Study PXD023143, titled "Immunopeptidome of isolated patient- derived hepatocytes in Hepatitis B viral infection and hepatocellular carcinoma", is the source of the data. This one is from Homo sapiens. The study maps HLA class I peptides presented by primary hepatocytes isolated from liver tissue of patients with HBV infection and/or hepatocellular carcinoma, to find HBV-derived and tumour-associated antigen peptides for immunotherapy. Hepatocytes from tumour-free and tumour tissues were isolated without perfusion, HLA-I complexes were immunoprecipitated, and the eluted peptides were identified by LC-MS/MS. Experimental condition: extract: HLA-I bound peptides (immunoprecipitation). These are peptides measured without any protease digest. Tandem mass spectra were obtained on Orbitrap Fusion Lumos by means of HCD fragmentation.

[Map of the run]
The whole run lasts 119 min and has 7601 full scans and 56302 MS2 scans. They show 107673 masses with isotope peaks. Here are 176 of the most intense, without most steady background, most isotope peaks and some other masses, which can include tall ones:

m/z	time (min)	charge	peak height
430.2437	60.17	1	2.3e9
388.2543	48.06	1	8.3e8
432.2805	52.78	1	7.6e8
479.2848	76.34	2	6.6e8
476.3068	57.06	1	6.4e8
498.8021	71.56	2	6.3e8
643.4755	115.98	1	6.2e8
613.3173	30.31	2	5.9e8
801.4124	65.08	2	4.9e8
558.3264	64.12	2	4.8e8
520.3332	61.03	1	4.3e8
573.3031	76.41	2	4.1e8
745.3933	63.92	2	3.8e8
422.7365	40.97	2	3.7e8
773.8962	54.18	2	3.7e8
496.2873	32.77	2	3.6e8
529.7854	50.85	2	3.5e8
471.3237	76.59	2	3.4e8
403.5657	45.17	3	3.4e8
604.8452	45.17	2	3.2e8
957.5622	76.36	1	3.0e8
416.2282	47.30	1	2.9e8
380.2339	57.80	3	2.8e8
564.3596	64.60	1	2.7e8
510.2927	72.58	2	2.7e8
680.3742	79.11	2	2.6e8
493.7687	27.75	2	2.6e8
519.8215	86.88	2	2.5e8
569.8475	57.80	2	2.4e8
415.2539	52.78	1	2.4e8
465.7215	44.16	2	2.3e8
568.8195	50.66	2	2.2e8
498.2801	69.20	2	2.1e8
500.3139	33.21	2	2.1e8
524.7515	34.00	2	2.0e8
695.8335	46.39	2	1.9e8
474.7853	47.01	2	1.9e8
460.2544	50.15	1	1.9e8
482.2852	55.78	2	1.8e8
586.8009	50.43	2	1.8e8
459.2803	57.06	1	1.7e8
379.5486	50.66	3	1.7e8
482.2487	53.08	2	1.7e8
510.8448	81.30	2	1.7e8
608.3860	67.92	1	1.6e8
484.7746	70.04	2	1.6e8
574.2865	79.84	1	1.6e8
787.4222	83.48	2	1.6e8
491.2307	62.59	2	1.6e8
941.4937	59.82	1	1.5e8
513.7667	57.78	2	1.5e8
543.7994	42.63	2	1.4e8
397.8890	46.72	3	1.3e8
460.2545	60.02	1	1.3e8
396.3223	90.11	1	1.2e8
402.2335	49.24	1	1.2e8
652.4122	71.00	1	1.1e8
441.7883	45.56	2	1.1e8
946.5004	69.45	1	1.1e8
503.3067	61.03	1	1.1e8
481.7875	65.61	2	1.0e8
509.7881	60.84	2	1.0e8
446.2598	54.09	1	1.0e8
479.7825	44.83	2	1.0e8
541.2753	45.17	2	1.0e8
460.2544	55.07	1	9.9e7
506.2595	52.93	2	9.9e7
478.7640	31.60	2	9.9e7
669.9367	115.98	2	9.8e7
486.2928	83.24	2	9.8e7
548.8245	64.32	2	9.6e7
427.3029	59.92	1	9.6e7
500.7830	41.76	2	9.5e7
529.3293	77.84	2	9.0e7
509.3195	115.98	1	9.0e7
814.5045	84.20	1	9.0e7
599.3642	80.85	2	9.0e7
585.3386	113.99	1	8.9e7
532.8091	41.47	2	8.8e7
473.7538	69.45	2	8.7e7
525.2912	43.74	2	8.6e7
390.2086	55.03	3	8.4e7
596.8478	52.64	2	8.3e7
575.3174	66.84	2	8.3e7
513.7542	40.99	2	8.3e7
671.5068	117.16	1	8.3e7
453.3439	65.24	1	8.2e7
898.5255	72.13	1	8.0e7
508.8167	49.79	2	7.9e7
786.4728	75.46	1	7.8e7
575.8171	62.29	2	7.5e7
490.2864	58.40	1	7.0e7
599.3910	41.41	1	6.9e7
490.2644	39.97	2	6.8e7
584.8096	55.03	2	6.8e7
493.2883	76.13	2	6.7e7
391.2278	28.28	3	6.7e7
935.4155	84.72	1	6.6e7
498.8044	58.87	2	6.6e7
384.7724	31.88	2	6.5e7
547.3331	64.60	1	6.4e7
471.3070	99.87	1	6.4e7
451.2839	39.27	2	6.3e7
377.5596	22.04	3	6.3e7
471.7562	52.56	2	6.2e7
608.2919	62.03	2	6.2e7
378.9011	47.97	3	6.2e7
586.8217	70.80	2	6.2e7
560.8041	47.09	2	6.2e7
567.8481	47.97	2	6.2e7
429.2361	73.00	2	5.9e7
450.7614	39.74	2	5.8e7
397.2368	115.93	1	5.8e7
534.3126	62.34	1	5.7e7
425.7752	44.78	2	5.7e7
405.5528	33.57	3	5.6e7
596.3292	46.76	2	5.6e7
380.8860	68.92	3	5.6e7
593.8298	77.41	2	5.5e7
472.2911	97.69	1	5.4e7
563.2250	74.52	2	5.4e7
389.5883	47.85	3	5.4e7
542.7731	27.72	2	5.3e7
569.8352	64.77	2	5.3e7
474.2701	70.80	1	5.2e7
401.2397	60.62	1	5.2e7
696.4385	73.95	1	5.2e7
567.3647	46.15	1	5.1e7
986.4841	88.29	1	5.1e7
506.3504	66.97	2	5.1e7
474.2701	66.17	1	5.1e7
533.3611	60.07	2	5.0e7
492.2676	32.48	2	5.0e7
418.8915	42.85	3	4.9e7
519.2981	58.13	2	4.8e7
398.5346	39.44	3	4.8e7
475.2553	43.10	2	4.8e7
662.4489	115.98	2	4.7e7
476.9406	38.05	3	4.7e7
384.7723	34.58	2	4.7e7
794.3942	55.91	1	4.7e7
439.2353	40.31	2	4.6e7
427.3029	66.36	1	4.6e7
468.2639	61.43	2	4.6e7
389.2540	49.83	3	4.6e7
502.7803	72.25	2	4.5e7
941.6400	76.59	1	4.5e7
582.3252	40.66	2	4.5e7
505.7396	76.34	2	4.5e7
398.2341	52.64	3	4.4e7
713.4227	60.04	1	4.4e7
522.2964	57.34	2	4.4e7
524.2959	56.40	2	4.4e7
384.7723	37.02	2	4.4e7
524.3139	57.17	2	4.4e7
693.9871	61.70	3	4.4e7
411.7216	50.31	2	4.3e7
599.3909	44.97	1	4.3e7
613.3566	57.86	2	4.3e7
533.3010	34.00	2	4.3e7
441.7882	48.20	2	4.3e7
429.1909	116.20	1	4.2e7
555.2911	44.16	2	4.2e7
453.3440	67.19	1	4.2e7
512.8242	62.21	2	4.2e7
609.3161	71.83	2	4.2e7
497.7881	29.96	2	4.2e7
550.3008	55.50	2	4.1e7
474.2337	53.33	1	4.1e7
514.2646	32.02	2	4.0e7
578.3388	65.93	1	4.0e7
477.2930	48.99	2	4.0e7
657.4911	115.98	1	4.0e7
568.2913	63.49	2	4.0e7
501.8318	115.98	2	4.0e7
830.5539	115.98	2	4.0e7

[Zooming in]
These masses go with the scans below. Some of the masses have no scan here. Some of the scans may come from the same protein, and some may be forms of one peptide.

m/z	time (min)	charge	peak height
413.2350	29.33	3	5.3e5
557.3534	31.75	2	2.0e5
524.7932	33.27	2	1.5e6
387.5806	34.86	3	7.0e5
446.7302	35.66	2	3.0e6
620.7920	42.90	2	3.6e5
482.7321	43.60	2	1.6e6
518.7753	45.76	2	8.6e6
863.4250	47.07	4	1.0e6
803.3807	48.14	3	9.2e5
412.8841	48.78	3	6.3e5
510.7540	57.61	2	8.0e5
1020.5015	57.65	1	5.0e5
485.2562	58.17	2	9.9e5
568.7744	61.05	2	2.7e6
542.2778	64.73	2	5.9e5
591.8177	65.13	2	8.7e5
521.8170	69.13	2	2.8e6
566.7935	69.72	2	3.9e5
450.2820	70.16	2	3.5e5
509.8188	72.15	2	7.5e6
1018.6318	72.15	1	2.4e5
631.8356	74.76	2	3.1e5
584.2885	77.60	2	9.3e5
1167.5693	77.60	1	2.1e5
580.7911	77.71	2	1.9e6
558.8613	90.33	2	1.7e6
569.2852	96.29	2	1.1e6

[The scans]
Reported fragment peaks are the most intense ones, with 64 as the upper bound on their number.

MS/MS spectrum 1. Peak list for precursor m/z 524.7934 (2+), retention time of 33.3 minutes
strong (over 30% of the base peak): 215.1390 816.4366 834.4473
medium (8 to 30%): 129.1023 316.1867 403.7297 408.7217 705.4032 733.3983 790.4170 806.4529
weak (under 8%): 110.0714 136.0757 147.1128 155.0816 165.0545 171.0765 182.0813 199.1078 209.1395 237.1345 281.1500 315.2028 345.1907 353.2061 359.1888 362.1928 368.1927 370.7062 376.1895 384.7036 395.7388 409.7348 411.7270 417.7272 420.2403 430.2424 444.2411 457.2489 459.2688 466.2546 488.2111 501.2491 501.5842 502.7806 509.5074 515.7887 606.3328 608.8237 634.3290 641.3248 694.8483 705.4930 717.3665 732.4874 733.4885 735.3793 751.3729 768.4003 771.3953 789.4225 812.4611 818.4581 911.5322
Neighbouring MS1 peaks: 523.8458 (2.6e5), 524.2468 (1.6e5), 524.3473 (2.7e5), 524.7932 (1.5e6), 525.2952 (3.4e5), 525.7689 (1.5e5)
ID: REKGYVTPV (0.80)
Fragment matches: [(136.0757, "imm. Y"), (199.1078, "int. TP"), (215.1390, "y2"), (316.1867, "y3"), (408.7217, "b7-18^2"), (417.7272, "b7^2"), (457.2489, "b8-18^2"), (466.2546, "b8^2"), (515.7887, "precursor-18^2"), (606.3328, "a5"), (634.3290, "b5"), (705.4032, "a6"), (733.3983, "b6"), (806.4529, "a7"), (816.4366, "b7-18"), (834.4473, "b7")]

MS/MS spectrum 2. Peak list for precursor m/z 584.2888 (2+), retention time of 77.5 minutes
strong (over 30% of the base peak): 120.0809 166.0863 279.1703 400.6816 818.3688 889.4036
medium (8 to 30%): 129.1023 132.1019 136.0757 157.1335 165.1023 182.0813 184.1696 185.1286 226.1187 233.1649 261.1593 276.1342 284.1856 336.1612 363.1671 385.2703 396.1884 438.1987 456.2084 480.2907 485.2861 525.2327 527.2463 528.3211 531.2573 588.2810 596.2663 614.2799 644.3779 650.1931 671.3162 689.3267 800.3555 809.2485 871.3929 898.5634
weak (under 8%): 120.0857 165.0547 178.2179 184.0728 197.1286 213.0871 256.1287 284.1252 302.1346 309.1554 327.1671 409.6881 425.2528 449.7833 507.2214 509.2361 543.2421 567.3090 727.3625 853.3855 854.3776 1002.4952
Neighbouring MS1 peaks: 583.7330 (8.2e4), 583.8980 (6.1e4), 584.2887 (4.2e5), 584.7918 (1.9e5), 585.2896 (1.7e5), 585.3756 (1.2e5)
ID: FQSPAGTEALF (0.99)
Fragment matches: [(120.0809, "imm. F"), (157.1335, "int. AL-28"), (166.0863, "y1"), (185.1286, "int. AL"), (226.1187, "int. PAG"), (256.1287, "int. SPA"), (261.1593, "y2-18"), (276.1342, "b2"), (279.1703, "y2"), (284.1252, "int. TEA-18"), (302.1346, "int. TEA"), (327.1671, "int. PAGT"), (363.1671, "b3"), (456.2084, "int. PAGTE"), (527.2463, "int. PAGTEA"), (531.2573, "b5"), (588.2810, "b6"), (671.3162, "b7-18"), (689.3267, "b7"), (800.3555, "b8-18"), (818.3688, "b8"), (871.3929, "b9-18"), (889.4036, "b9"), (1002.4952, "b10")]

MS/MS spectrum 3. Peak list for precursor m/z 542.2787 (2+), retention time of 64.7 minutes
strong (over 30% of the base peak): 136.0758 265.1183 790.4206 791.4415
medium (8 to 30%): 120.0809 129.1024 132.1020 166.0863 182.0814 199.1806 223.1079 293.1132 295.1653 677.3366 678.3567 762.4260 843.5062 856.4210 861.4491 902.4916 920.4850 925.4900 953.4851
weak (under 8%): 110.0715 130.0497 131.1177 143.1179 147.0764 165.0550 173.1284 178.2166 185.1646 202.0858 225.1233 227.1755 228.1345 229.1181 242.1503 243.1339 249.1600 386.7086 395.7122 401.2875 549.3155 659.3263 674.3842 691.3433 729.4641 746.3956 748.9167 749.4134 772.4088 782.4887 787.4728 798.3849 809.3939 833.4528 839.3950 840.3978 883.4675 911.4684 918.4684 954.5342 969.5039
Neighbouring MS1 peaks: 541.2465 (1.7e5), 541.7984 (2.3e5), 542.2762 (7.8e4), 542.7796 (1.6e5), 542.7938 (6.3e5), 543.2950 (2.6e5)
ID: YELERVAGF (0.99)
Fragment matches: [(120.0809, "imm. F"), (136.0758, "imm. Y"), (166.0863, "y1"), (223.1079, "y2"), (225.1233, "int. EL-18"), (228.1345, "int. VAG"), (243.1339, "int. EL"), (265.1183, "a2"), (293.1132, "b2"), (395.7122, "b6^2"), (549.3155, "y5"), (678.3567, "y6"), (691.3433, "b5"), (791.4415, "y7"), (833.4528, "a7"), (861.4491, "b7"), (918.4684, "b8"), (920.4850, "y8")]
Another precursor seems to contribute: ILFKGDLNY (2+, m/z 541.80): y1 182.0814, b2 227.1755, b6 674.3842, b7 787.4728, y7 856.4210, y8 969.5039

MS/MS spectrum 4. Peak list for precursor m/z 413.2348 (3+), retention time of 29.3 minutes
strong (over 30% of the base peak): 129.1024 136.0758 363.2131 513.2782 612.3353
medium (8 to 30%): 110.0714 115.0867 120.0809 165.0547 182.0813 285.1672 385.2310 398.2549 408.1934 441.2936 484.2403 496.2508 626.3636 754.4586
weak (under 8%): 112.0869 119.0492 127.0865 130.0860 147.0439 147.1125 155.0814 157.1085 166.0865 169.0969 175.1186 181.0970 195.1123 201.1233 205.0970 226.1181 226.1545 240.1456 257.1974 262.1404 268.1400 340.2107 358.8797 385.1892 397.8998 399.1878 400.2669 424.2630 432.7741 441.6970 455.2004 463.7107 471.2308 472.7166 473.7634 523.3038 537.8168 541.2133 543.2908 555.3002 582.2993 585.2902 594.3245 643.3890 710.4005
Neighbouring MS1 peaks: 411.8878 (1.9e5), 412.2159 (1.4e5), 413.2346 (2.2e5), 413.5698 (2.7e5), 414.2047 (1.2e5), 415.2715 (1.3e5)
ID: RQLDIKKSSY (0.99)
Fragment matches: [(112.0869, "imm. R-17"), (136.0758, "imm. Y"), (182.0813, "y1"), (257.1974, "int. KK"), (268.1400, "b2-17"), (285.1672, "b2"), (363.2131, "y6^2"), (398.2549, "b3"), (432.7741, "b7-18^2"), (484.2403, "y4"), (496.2508, "b4-17"), (513.2782, "b4"), (594.3245, "y5-18"), (612.3353, "y5"), (626.3636, "b5"), (754.4586, "b6")]

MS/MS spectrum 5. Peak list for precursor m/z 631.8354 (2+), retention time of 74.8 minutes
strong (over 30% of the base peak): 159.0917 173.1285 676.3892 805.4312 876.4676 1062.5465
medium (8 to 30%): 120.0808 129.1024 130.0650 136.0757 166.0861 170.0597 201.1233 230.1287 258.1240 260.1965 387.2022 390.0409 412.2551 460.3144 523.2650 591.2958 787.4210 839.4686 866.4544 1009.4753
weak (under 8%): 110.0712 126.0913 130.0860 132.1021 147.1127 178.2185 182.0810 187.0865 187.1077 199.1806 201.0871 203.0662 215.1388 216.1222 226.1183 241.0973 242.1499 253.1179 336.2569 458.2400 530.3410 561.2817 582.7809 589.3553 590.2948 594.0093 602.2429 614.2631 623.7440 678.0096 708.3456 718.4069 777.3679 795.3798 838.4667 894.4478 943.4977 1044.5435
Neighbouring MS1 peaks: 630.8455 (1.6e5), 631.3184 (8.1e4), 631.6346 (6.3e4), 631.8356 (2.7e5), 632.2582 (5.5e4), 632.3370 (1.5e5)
ID: SLWAESESLLK (0.99)
Fragment matches: [(129.1024, "y1-18"), (130.0860, "y1-17"), (147.1127, "y1"), (159.0917, "imm. W"), (173.1285, "a2"), (201.0871, "int. AE"), (201.1233, "b2"), (230.1287, "int. WA-28"), (258.1240, "int. WA"), (260.1965, "y2"), (387.2022, "b3"), (458.2400, "b4"), (460.3144, "y4"), (523.2650, "y9-17^2"), (589.3553, "y5"), (676.3892, "y6"), (787.4210, "y7-18"), (805.4312, "y7"), (876.4676, "y8"), (1044.5435, "y9-18"), (1062.5465, "y9")]
Another precursor seems to contribute: RQFEFSVDSF (2+, m/z 631.30): y1 166.0861, y2 253.1179, b4 561.2817, b5 708.3456, b6 795.3798, b7 894.4478, b8 1009.4753

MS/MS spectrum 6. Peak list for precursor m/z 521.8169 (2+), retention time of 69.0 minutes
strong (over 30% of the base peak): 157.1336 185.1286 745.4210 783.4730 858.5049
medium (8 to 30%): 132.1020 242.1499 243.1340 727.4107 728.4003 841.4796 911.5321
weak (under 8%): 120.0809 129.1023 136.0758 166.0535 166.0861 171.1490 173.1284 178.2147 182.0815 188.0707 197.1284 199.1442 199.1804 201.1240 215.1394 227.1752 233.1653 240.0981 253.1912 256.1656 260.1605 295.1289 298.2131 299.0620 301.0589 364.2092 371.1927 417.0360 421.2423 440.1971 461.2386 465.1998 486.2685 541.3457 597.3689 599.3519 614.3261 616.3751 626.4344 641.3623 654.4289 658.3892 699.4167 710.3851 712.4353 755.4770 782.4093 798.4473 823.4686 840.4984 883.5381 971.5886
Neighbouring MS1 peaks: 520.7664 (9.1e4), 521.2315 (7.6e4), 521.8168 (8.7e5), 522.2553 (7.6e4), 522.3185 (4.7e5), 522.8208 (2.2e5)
ID: ALLSRLEQI (0.99)
Fragment matches: [(132.1020, "y1"), (157.1336, "a2"), (173.1284, "int. LS-28"), (185.1286, "b2"), (199.1804, "int. LL-28"), (201.1240, "int. LS"), (227.1752, "int. LL"), (242.1499, "y2-18"), (243.1340, "y2-17"), (260.1605, "y2"), (298.2131, "b3"), (364.2092, "y6-18^2"), (371.1927, "y3-18"), (421.2423, "y7-17^2"), (486.2685, "int. SRLE"), (541.3457, "b5"), (626.4344, "a6"), (641.3623, "y5-17"), (654.4289, "b6"), (658.3892, "y5"), (727.4107, "y6-18"), (728.4003, "y6-17"), (745.4210, "y6"), (755.4770, "a7"), (783.4730, "b7"), (840.4984, "y7-18"), (841.4796, "y7-17"), (858.5049, "y7"), (883.5381, "a8"), (911.5321, "b8"), (971.5886, "y8")]

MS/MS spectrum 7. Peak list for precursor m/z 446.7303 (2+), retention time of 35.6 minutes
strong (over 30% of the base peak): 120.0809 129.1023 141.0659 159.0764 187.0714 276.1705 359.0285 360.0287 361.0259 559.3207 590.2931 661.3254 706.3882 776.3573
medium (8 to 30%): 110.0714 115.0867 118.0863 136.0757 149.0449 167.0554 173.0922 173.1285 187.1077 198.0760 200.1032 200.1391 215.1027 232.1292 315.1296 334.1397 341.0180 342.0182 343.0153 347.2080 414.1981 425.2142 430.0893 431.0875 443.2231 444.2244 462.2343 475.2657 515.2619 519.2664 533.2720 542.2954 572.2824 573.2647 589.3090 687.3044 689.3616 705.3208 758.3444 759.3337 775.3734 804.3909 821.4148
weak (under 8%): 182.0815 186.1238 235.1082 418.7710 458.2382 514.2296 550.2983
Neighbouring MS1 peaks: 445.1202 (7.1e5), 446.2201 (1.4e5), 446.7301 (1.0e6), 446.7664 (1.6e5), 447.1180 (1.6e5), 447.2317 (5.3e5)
ID: ADFKAQNV (0.99)
Fragment matches: [(118.0863, "y1"), (120.0809, "imm. F"), (159.0764, "a2"), (187.0714, "b2"), (215.1027, "y2-17"), (232.1292, "y2"), (334.1397, "b3"), (347.2080, "int. FKA"), (414.1981, "y4-17"), (444.2244, "b4-18"), (462.2343, "b4"), (475.2657, "int. FKAQ"), (515.2619, "b5-18"), (533.2720, "b5"), (542.2954, "y5-17"), (559.3207, "y5"), (661.3254, "b6"), (689.3616, "y6-17"), (706.3882, "y6"), (758.3444, "b7-17"), (775.3734, "b7"), (804.3909, "y7-17"), (821.4148, "y7")]

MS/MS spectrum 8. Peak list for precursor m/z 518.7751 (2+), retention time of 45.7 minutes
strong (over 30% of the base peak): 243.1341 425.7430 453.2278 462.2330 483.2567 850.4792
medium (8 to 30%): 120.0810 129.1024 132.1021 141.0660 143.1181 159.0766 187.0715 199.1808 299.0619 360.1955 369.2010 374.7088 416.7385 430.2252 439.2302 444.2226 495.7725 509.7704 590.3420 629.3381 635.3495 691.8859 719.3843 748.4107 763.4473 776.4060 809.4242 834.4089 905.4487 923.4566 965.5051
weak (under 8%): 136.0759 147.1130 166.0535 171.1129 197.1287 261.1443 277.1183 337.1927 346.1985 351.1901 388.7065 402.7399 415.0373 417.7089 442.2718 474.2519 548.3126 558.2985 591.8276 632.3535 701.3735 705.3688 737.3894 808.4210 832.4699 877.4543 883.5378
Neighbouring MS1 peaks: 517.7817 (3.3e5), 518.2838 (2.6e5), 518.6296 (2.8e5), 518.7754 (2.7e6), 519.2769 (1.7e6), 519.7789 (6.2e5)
ID: ADSKRAFEL (0.99)
Fragment matches: [(120.0810, "imm. F"), (132.1021, "y1"), (159.0766, "a2"), (187.0715, "b2"), (243.1341, "y2-18"), (261.1443, "y2"), (277.1183, "int. FE"), (388.7065, "b7^2"), (416.7385, "y7-18^2"), (425.7430, "y7^2"), (444.2226, "b8-18^2"), (453.2278, "b8^2"), (474.2519, "y8-18^2"), (483.2567, "y8^2"), (509.7704, "precursor-18^2"), (558.2985, "b5"), (629.3381, "b6"), (635.3495, "y5"), (748.4107, "a7"), (763.4473, "y6"), (776.4060, "b7"), (832.4699, "y7-18"), (850.4792, "y7"), (877.4543, "a8"), (905.4487, "b8"), (965.5051, "y8")]

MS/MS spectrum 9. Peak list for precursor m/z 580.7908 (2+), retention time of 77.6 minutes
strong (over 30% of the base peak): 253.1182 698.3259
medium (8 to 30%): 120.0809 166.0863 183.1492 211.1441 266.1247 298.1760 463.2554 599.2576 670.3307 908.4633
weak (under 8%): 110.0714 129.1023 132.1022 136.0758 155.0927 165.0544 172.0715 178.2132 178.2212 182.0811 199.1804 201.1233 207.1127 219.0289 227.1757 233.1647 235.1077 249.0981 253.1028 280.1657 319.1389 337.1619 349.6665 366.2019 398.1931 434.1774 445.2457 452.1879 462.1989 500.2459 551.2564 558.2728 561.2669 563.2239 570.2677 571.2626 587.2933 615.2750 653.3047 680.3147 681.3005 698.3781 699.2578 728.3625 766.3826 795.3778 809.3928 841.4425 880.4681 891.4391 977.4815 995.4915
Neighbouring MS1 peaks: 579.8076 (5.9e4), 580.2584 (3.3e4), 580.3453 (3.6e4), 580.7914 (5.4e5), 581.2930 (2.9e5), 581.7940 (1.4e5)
ID: HQADFVPISF (0.99)
Fragment matches: [(110.0714, "imm. H"), (120.0809, "imm. F"), (166.0863, "y1"), (183.1492, "int. PI-28"), (201.1233, "int. IS"), (211.1441, "int. PI"), (235.1077, "y2-18"), (249.0981, "b2-17"), (253.1182, "y2"), (266.1247, "b2"), (280.1657, "int. PIS-18"), (298.1760, "int. PIS"), (337.1619, "b3"), (349.6665, "b6^2"), (366.2019, "y3"), (398.1931, "b7^2"), (434.1774, "b4-18"), (445.2457, "y4-18"), (452.1879, "b4"), (462.1989, "int. QADF"), (463.2554, "y4"), (571.2626, "a5"), (599.2576, "b5"), (670.3307, "a6"), (680.3147, "b6-18"), (681.3005, "b6-17"), (698.3259, "b6"), (795.3778, "b7"), (880.4681, "a8"), (891.4391, "b8-17"), (908.4633, "b8"), (977.4815, "b9-18"), (995.4915, "b9")]

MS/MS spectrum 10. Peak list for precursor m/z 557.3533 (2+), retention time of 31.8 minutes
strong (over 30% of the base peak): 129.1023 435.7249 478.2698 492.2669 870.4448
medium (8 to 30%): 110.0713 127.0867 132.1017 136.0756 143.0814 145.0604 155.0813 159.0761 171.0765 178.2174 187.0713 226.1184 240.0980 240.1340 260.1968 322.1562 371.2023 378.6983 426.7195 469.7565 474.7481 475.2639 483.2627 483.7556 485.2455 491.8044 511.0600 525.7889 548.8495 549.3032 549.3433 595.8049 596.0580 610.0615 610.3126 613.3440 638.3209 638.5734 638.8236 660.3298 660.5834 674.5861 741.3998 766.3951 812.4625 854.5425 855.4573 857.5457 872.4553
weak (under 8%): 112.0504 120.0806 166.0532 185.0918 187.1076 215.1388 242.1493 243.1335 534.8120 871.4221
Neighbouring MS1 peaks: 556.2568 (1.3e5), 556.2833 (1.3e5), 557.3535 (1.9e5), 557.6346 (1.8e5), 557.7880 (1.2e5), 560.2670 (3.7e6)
ID: KQKKLVEQL (0.55)
Fragment matches: [(132.1017, "y1"), (240.1340, "b2-17"), (242.1493, "y2-18"), (243.1335, "y2-17"), (491.8044, "b8^2"), (548.8495, "precursor-17^2"), (854.5425, "b7"), (857.5457, "y7")]

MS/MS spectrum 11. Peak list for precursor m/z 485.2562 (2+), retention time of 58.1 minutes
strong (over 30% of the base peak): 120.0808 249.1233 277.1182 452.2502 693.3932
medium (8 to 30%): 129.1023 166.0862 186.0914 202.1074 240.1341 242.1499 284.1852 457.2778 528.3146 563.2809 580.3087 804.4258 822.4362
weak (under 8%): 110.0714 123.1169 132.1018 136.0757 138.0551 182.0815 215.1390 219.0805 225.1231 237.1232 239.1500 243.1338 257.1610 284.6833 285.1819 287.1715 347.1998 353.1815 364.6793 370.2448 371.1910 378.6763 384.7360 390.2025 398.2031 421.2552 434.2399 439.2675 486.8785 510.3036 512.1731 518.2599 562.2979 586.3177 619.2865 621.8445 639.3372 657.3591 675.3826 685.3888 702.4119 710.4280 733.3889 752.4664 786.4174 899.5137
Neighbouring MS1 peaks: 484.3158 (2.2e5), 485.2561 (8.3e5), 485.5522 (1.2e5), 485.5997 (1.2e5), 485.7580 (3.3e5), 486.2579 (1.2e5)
ID: FELQKSAF (0.99)
Fragment matches: [(120.0808, "imm. F"), (166.0862, "y1"), (215.1390, "int. EL-28"), (225.1231, "int. EL-18"), (237.1232, "y2"), (242.1499, "int. LQ"), (243.1338, "int. EL"), (249.1233, "a2"), (257.1610, "int. QK"), (277.1182, "b2"), (287.1715, "int. KSA"), (347.1998, "y6^2"), (353.1815, "int. ELQ-18"), (370.2448, "int. LQK"), (371.1910, "int. ELQ"), (390.2025, "b3"), (434.2399, "y4-18"), (452.2502, "y4"), (457.2778, "int. LQKS"), (518.2599, "b4"), (562.2979, "y5-18"), (563.2809, "y5-17"), (580.3087, "y5"), (675.3826, "y6-18"), (693.3932, "y6"), (733.3889, "b6"), (786.4174, "b7-18"), (804.4258, "b7"), (822.4362, "y7")]

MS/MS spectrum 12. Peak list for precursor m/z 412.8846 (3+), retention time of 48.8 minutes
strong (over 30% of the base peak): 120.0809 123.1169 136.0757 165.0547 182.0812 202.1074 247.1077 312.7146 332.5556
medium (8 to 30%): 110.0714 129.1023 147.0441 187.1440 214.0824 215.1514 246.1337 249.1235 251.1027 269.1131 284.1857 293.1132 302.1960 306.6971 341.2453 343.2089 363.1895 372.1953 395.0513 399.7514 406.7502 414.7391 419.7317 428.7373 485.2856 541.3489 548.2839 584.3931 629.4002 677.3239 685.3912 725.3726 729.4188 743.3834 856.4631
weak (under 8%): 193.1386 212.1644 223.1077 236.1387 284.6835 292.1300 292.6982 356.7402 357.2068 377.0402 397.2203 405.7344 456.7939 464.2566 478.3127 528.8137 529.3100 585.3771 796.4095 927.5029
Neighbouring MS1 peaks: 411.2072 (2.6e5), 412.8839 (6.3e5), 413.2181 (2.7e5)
ID: KQHTFTLAQY (0.90)
Fragment matches: [(110.0714, "imm. H"), (120.0809, "b2-18^2"), (136.0757, "imm. Y"), (182.0812, "y1"), (292.1300, "y2-18"), (293.1132, "y2-17"), (363.1895, "b6-18^2"), (372.1953, "b6^2"), (419.7317, "b7-18^2"), (428.7373, "b7^2"), (464.2566, "b8^2"), (725.3726, "b6-18"), (743.3834, "b6"), (856.4631, "b7"), (927.5029, "b8")]

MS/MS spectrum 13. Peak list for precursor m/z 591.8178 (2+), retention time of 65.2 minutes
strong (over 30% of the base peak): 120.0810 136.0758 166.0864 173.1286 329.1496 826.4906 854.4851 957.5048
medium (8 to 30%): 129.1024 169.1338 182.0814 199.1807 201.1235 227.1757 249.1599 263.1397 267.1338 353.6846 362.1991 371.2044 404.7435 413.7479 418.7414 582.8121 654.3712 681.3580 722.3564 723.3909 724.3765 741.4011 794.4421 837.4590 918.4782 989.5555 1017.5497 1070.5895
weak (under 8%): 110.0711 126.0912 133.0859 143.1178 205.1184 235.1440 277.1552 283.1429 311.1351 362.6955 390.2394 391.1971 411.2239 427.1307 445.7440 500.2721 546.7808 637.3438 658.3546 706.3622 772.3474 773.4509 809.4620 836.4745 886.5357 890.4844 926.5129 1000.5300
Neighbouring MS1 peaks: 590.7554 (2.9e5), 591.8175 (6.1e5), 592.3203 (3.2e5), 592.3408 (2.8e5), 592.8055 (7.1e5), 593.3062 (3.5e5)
ID: QQRLQSLYF (0.99)
Fragment matches: [(120.0810, "imm. F"), (136.0758, "imm. Y"), (166.0864, "y1"), (173.1286, "int. SL-28"), (201.1235, "int. SL"), (249.1599, "int. LY-28"), (277.1552, "int. LY"), (329.1496, "y2"), (362.1991, "b6-18^2"), (371.2044, "b6^2"), (418.7414, "b7-18^2"), (500.2721, "b8-18^2"), (582.8121, "precursor-18^2"), (637.3438, "b5-17"), (654.3712, "b5"), (723.3909, "b6-18"), (724.3765, "b6-17"), (741.4011, "b6"), (826.4906, "a7"), (836.4745, "b7-18"), (837.4590, "b7-17"), (854.4851, "b7"), (926.5129, "y7"), (989.5555, "a8"), (1000.5300, "b8-17"), (1017.5497, "b8")]

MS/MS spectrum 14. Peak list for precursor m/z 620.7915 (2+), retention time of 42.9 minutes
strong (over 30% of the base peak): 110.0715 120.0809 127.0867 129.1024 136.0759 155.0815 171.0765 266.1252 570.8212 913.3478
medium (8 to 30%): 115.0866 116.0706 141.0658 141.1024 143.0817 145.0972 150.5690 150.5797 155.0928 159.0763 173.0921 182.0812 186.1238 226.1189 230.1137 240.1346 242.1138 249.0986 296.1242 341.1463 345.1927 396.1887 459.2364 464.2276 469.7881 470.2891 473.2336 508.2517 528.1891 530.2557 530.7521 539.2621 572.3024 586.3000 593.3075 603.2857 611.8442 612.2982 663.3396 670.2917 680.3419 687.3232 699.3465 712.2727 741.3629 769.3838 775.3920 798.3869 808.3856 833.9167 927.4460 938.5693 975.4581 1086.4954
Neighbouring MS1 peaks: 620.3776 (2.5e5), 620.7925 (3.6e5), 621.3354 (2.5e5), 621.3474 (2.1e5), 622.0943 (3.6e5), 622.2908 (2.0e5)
ID: HQFEQKFNY (0.99)
Fragment matches: [(110.0715, "imm. H"), (120.0809, "imm. F"), (136.0759, "imm. Y"), (182.0812, "y1"), (249.0986, "b2-17"), (266.1252, "b2"), (296.1242, "y2"), (464.2276, "b7-18^2"), (473.2336, "b7^2"), (530.2557, "b8^2"), (530.7521, "b8^2 iso1"), (670.2917, "b5"), (699.3465, "y5"), (798.3869, "b6"), (927.4460, "b7-18"), (975.4581, "y7"), (1086.4954, "y8-17")]

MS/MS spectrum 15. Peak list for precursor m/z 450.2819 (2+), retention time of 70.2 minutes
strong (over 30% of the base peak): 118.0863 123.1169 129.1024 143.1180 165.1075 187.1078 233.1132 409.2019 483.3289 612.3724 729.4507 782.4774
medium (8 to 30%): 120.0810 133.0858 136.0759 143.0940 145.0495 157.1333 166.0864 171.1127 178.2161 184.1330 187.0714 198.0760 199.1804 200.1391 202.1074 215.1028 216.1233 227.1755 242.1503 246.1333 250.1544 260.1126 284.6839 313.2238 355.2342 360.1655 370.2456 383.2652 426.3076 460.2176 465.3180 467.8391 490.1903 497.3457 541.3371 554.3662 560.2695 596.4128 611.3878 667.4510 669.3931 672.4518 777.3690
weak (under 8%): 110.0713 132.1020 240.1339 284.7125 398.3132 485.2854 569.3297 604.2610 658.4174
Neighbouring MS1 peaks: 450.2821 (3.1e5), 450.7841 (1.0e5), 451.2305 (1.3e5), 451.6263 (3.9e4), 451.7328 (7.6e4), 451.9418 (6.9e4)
ID: GLAKLIADV (0.99)
Fragment matches: [(118.0863, "y1"), (143.1180, "a2"), (171.1127, "b2"), (215.1028, "y2-18"), (233.1132, "y2"), (242.1503, "b3"), (313.2238, "int. LAK"), (370.2456, "b4"), (426.3076, "int. LAKL"), (465.3180, "b5-18"), (483.3289, "b5"), (596.4128, "b6"), (658.4174, "y6"), (667.4510, "b7"), (729.4507, "y7"), (782.4774, "b8")]

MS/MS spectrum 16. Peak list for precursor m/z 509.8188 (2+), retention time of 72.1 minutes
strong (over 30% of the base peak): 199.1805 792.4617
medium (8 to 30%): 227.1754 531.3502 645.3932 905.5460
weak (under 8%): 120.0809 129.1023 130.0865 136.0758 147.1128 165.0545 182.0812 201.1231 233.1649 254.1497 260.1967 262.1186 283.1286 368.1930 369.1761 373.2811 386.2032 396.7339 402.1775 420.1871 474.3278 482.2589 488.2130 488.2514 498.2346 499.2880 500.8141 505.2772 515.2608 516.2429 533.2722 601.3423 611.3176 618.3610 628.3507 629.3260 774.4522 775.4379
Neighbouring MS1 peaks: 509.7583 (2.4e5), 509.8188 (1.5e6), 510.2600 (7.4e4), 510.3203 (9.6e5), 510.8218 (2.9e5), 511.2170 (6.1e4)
ID: LINSAFLKL (0.95)
Fragment matches: [(120.0809, "imm. F"), (199.1805, "a2"), (227.1754, "b2"), (260.1967, "y2"), (373.2811, "y3"), (386.2032, "int. INSA"), (396.7339, "y7^2"), (420.1871, "int. NSAF"), (482.2589, "b5-17"), (499.2880, "b5"), (500.8141, "precursor-18^2"), (628.3507, "b6-18"), (629.3260, "b6-17"), (774.4522, "y7-18"), (775.4379, "y7-17"), (792.4617, "y7"), (905.5460, "y8")]

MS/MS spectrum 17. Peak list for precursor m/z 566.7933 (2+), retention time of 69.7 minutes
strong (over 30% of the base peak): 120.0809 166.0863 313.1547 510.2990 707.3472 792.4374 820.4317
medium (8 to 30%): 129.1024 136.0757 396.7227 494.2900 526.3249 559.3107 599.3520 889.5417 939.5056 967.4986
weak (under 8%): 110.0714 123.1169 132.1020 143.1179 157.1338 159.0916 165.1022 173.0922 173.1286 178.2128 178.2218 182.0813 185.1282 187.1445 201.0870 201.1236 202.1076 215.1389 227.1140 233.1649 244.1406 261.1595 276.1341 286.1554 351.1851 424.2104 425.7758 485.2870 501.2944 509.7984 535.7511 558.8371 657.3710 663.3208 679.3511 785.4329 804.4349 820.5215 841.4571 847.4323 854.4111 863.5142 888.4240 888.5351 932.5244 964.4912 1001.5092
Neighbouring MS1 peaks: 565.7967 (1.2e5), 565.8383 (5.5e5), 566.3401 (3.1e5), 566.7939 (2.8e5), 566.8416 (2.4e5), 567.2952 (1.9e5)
ID: YQRSTAIFF (0.98)
Fragment matches: [(120.0809, "imm. F"), (136.0757, "imm. Y"), (157.1338, "int. AI-28"), (166.0863, "y1"), (173.0922, "int. TA"), (185.1282, "int. AI"), (233.1649, "int. IF-28"), (244.1406, "int. RS"), (261.1595, "int. IF"), (313.1547, "y2"), (679.3511, "a6"), (707.3472, "b6"), (792.4374, "a7"), (820.4317, "b7"), (841.4571, "y7"), (939.5056, "a8"), (967.4986, "b8")]

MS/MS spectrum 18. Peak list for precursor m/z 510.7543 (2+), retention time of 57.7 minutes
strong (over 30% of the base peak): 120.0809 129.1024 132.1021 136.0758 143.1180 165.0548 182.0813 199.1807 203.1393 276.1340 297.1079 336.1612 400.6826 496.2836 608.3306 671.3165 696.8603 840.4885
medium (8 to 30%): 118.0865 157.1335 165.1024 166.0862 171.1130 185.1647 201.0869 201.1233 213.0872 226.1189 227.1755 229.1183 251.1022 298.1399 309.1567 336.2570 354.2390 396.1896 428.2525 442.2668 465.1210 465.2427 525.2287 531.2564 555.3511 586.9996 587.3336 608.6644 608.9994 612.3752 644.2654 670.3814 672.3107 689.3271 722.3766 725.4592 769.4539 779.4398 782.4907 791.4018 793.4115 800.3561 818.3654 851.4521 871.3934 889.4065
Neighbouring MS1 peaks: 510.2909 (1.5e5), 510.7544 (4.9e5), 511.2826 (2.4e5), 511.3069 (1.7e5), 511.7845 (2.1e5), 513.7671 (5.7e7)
Against scan 2, the neutral mass is about 147.07 Da lighter. Shared peaks include that scan's b2, b5, b7, b8 and b9. Moved by the same mass: that scan's y2 to 132.1021 (y1 here).
ID: FQSPAGTEAL (0.99)
Fragment matches: [(120.0809, "imm. F"), (132.1021, "y1"), (203.1393, "y2"), (226.1189, "int. PAG"), (276.1340, "b2"), (531.2564, "b5"), (671.3165, "b7-18"), (689.3271, "b7"), (800.3561, "b8-18"), (818.3654, "b8"), (871.3934, "b9-18"), (889.4065, "b9")]

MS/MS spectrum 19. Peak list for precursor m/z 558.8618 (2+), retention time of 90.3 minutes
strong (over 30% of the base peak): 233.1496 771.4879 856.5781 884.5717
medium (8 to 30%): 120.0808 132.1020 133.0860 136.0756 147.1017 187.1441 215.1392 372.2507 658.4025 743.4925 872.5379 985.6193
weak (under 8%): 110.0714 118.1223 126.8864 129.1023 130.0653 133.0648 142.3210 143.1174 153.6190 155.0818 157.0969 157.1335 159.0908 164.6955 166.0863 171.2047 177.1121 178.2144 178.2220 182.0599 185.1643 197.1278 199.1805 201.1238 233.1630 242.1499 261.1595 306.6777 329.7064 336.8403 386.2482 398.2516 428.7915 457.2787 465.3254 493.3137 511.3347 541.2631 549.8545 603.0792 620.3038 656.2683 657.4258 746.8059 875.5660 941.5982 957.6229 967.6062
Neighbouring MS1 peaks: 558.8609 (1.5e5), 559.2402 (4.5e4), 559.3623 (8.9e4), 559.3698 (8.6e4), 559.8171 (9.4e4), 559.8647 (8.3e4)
ID: IQRIFLITL (0.99)
Fragment matches: [(120.0808, "imm. F"), (132.1020, "y1"), (215.1392, "y2-18"), (233.1496, "y2"), (233.1630, "int. IF-28"), (242.1499, "b2"), (261.1595, "int. IF"), (329.7064, "b5^2"), (386.2482, "b6^2"), (398.2516, "b3"), (493.3137, "b8^2"), (511.3347, "b4"), (549.8545, "precursor-18^2"), (658.4025, "b5"), (743.4925, "a6"), (771.4879, "b6"), (856.5781, "a7"), (875.5660, "y7"), (884.5717, "b7"), (957.6229, "a8"), (967.6062, "b8-18"), (985.6193, "b8")]

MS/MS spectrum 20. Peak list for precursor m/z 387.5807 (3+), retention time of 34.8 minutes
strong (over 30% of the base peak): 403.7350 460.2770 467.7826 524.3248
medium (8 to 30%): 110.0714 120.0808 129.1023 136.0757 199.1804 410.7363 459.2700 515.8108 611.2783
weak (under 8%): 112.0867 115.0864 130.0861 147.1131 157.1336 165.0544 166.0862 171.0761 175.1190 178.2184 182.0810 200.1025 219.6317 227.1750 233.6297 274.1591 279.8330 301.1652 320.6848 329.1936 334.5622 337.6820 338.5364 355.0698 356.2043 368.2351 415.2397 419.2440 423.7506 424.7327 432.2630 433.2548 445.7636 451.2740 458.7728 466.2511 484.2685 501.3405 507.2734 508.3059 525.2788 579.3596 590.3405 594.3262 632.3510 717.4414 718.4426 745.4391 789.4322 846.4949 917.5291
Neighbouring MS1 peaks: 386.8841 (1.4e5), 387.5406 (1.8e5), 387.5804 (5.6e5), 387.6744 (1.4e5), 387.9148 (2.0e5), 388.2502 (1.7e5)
ID: ILAQRYLRK (0.99)
Fragment matches: [(112.0867, "imm. R-17"), (129.1023, "y1-18"), (130.0861, "y1-17"), (136.0757, "imm. Y"), (147.1131, "y1"), (199.1804, "a2"), (200.1025, "int. AQ"), (227.1750, "b2"), (356.2043, "int. AQR"), (368.2351, "y5^2"), (423.7506, "y6-17^2"), (432.2630, "y6^2"), (433.2548, "int. RYL"), (459.2700, "y7-17^2"), (467.7826, "y7^2"), (515.8108, "y8-17^2"), (524.3248, "y8^2"), (579.3596, "y4"), (717.4414, "a6"), (718.4426, "y5-17"), (745.4391, "b6"), (846.4949, "y6-17"), (917.5291, "y7-17")]

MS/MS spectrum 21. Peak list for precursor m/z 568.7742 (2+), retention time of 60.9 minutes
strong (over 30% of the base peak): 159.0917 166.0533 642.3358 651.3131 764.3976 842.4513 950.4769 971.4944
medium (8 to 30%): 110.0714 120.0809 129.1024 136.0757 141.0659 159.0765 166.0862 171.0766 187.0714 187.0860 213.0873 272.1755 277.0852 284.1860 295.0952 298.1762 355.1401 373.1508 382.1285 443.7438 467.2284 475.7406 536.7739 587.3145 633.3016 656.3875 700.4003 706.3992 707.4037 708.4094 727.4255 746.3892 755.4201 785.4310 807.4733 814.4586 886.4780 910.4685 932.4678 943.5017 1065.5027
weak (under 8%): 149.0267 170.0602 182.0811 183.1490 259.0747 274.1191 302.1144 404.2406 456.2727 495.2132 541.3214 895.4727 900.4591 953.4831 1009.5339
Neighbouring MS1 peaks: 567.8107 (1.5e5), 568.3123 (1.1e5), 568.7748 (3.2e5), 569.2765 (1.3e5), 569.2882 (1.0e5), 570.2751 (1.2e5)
ID: ADWIRISEM[Oxidation] (0.99)
Fragment matches: [(159.0765, "a2"), (159.0917, "imm. W"), (166.0533, "y1"), (187.0714, "b2"), (274.1191, "int. DW-28"), (277.0852, "y2-18"), (295.0952, "y2"), (302.1144, "int. DW"), (355.1401, "b3-18"), (373.1508, "b3"), (382.1285, "y3"), (443.7438, "y7-64^2"), (456.2727, "int. WIR"), (467.2284, "y7-17^2"), (475.7406, "y7^2"), (495.2132, "y4"), (536.7739, "precursor-64^2"), (587.3145, "y5-64"), (633.3016, "y5-18"), (642.3358, "b5"), (651.3131, "y5"), (700.4003, "y6-64"), (727.4255, "a6"), (746.3892, "y6-18"), (755.4201, "b6"), (764.3976, "y6"), (814.4586, "a7"), (842.4513, "b7"), (886.4780, "y7-64"), (932.4678, "y7-18"), (943.5017, "a8"), (950.4769, "y7"), (953.4831, "b8-18"), (971.4944, "b8"), (1065.5027, "y8")]

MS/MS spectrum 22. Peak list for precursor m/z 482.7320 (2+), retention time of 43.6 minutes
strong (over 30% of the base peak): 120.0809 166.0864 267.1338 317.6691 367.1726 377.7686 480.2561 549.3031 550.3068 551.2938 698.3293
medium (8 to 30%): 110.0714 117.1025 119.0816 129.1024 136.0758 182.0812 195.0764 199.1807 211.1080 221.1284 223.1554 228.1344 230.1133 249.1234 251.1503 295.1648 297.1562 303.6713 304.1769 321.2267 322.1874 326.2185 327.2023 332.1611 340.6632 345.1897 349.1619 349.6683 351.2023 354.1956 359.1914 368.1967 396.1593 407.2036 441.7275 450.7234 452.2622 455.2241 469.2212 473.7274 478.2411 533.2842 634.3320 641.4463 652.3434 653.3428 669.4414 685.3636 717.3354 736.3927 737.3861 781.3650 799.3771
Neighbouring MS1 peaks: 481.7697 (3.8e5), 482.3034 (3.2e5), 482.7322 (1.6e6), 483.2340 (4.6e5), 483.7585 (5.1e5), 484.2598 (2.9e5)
ID: TQHLAM[Oxidation]TF (0.99)
Fragment matches: [(110.0714, "imm. H"), (120.0809, "imm. F"), (166.0864, "y1"), (223.1554, "int. HL-28"), (230.1133, "b2"), (249.1234, "y2-18"), (251.1503, "int. HL"), (267.1338, "y2"), (322.1874, "int. HLA"), (332.1611, "int. LAM[Oxidation]"), (340.6632, "b6-18^2"), (349.1619, "b3-18"), (349.6683, "b6^2"), (367.1726, "b3"), (396.1593, "y3-18"), (452.2622, "a4"), (469.2212, "int. HLAM[Oxidation]"), (473.7274, "precursor-18^2"), (480.2561, "b4"), (533.2842, "b5-18"), (551.2938, "b5"), (634.3320, "b6-64"), (698.3293, "b6"), (717.3354, "y6-18"), (781.3650, "b7-18"), (799.3771, "b7")]

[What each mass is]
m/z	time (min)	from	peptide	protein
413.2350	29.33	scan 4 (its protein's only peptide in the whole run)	RQLDIKKSSY	EIF2D (rests on one peptide)
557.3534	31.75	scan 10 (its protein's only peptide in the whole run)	KQKKLVEQL (uncertain)	HEATR5B, if the peptide is right (rests on one peptide)
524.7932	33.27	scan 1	REKGYVTPV (uncertain)	CTSL (or a close relative), if the peptide is right
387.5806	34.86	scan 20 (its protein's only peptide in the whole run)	ILAQRYLRK	STK40 (rests on one peptide)
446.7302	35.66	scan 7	ADFKAQNV	KPNA3
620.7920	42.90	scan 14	HQFEQKFNY	UBE4A
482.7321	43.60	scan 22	TQHLAM[Oxidation]TF	IPO7
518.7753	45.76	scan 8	ADSKRAFEL	FLOT2
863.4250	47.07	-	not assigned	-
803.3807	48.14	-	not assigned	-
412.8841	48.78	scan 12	KQHTFTLAQY	MOCOS
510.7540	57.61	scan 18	FQSPAGTEAL	A1BG
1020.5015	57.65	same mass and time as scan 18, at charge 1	FQSPAGTEAL	A1BG
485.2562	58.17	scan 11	FELQKSAF	FLOT2
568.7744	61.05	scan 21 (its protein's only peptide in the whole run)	ADWIRISEM[Oxidation]	DUS3L (rests on one peptide)
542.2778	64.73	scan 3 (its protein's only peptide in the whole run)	YELERVAGF	DPH2 (rests on one peptide)
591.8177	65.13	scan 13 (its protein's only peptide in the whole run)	QQRLQSLYF	DAAM1 (rests on one peptide)
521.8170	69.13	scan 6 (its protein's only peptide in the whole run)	ALLSRLEQI	RALY (rests on one peptide)
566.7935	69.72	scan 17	YQRSTAIFF	IGF2R
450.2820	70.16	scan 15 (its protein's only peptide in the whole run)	GLAKLIADV	FEN1 (rests on one peptide)
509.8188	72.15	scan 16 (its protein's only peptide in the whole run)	LINSAFLKL	INTS7 (rests on one peptide)
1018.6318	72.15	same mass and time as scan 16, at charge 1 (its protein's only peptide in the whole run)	LINSAFLKL	INTS7 (rests on one peptide)
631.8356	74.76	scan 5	SLWAESESLLK	A1BG
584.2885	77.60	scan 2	FQSPAGTEALF	A1BG
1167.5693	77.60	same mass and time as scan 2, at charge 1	FQSPAGTEALF	A1BG
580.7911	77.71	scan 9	HQADFVPISF	MOCOS
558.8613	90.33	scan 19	IQRIFLITL	UBE4A
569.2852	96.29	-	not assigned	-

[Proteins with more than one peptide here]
- Scans 2, 5 and 18: 3 peptides of Alpha-1B-glycoprotein (A1BG, P04217). These scans cover residues 30-40 and 349-359 of its 495 residues.
- Scans 8 and 11: 2 peptides of Flotillin-2 (FLOT2, Q14254). These scans cover residues 213-226 of its 428 residues.
- Scans 9 and 12: 2 peptides of Molybdenum cofactor sulfurase (MOCOS, Q96EN8). These scans cover residues 253-262 and 346-355 of its 888 residues.
- Scans 14 and 19: 2 peptides of Ubiquitin conjugation factor E4 A (UBE4A, Q14139). These scans cover residues 88-96 and 736-744 of its 1066 residues.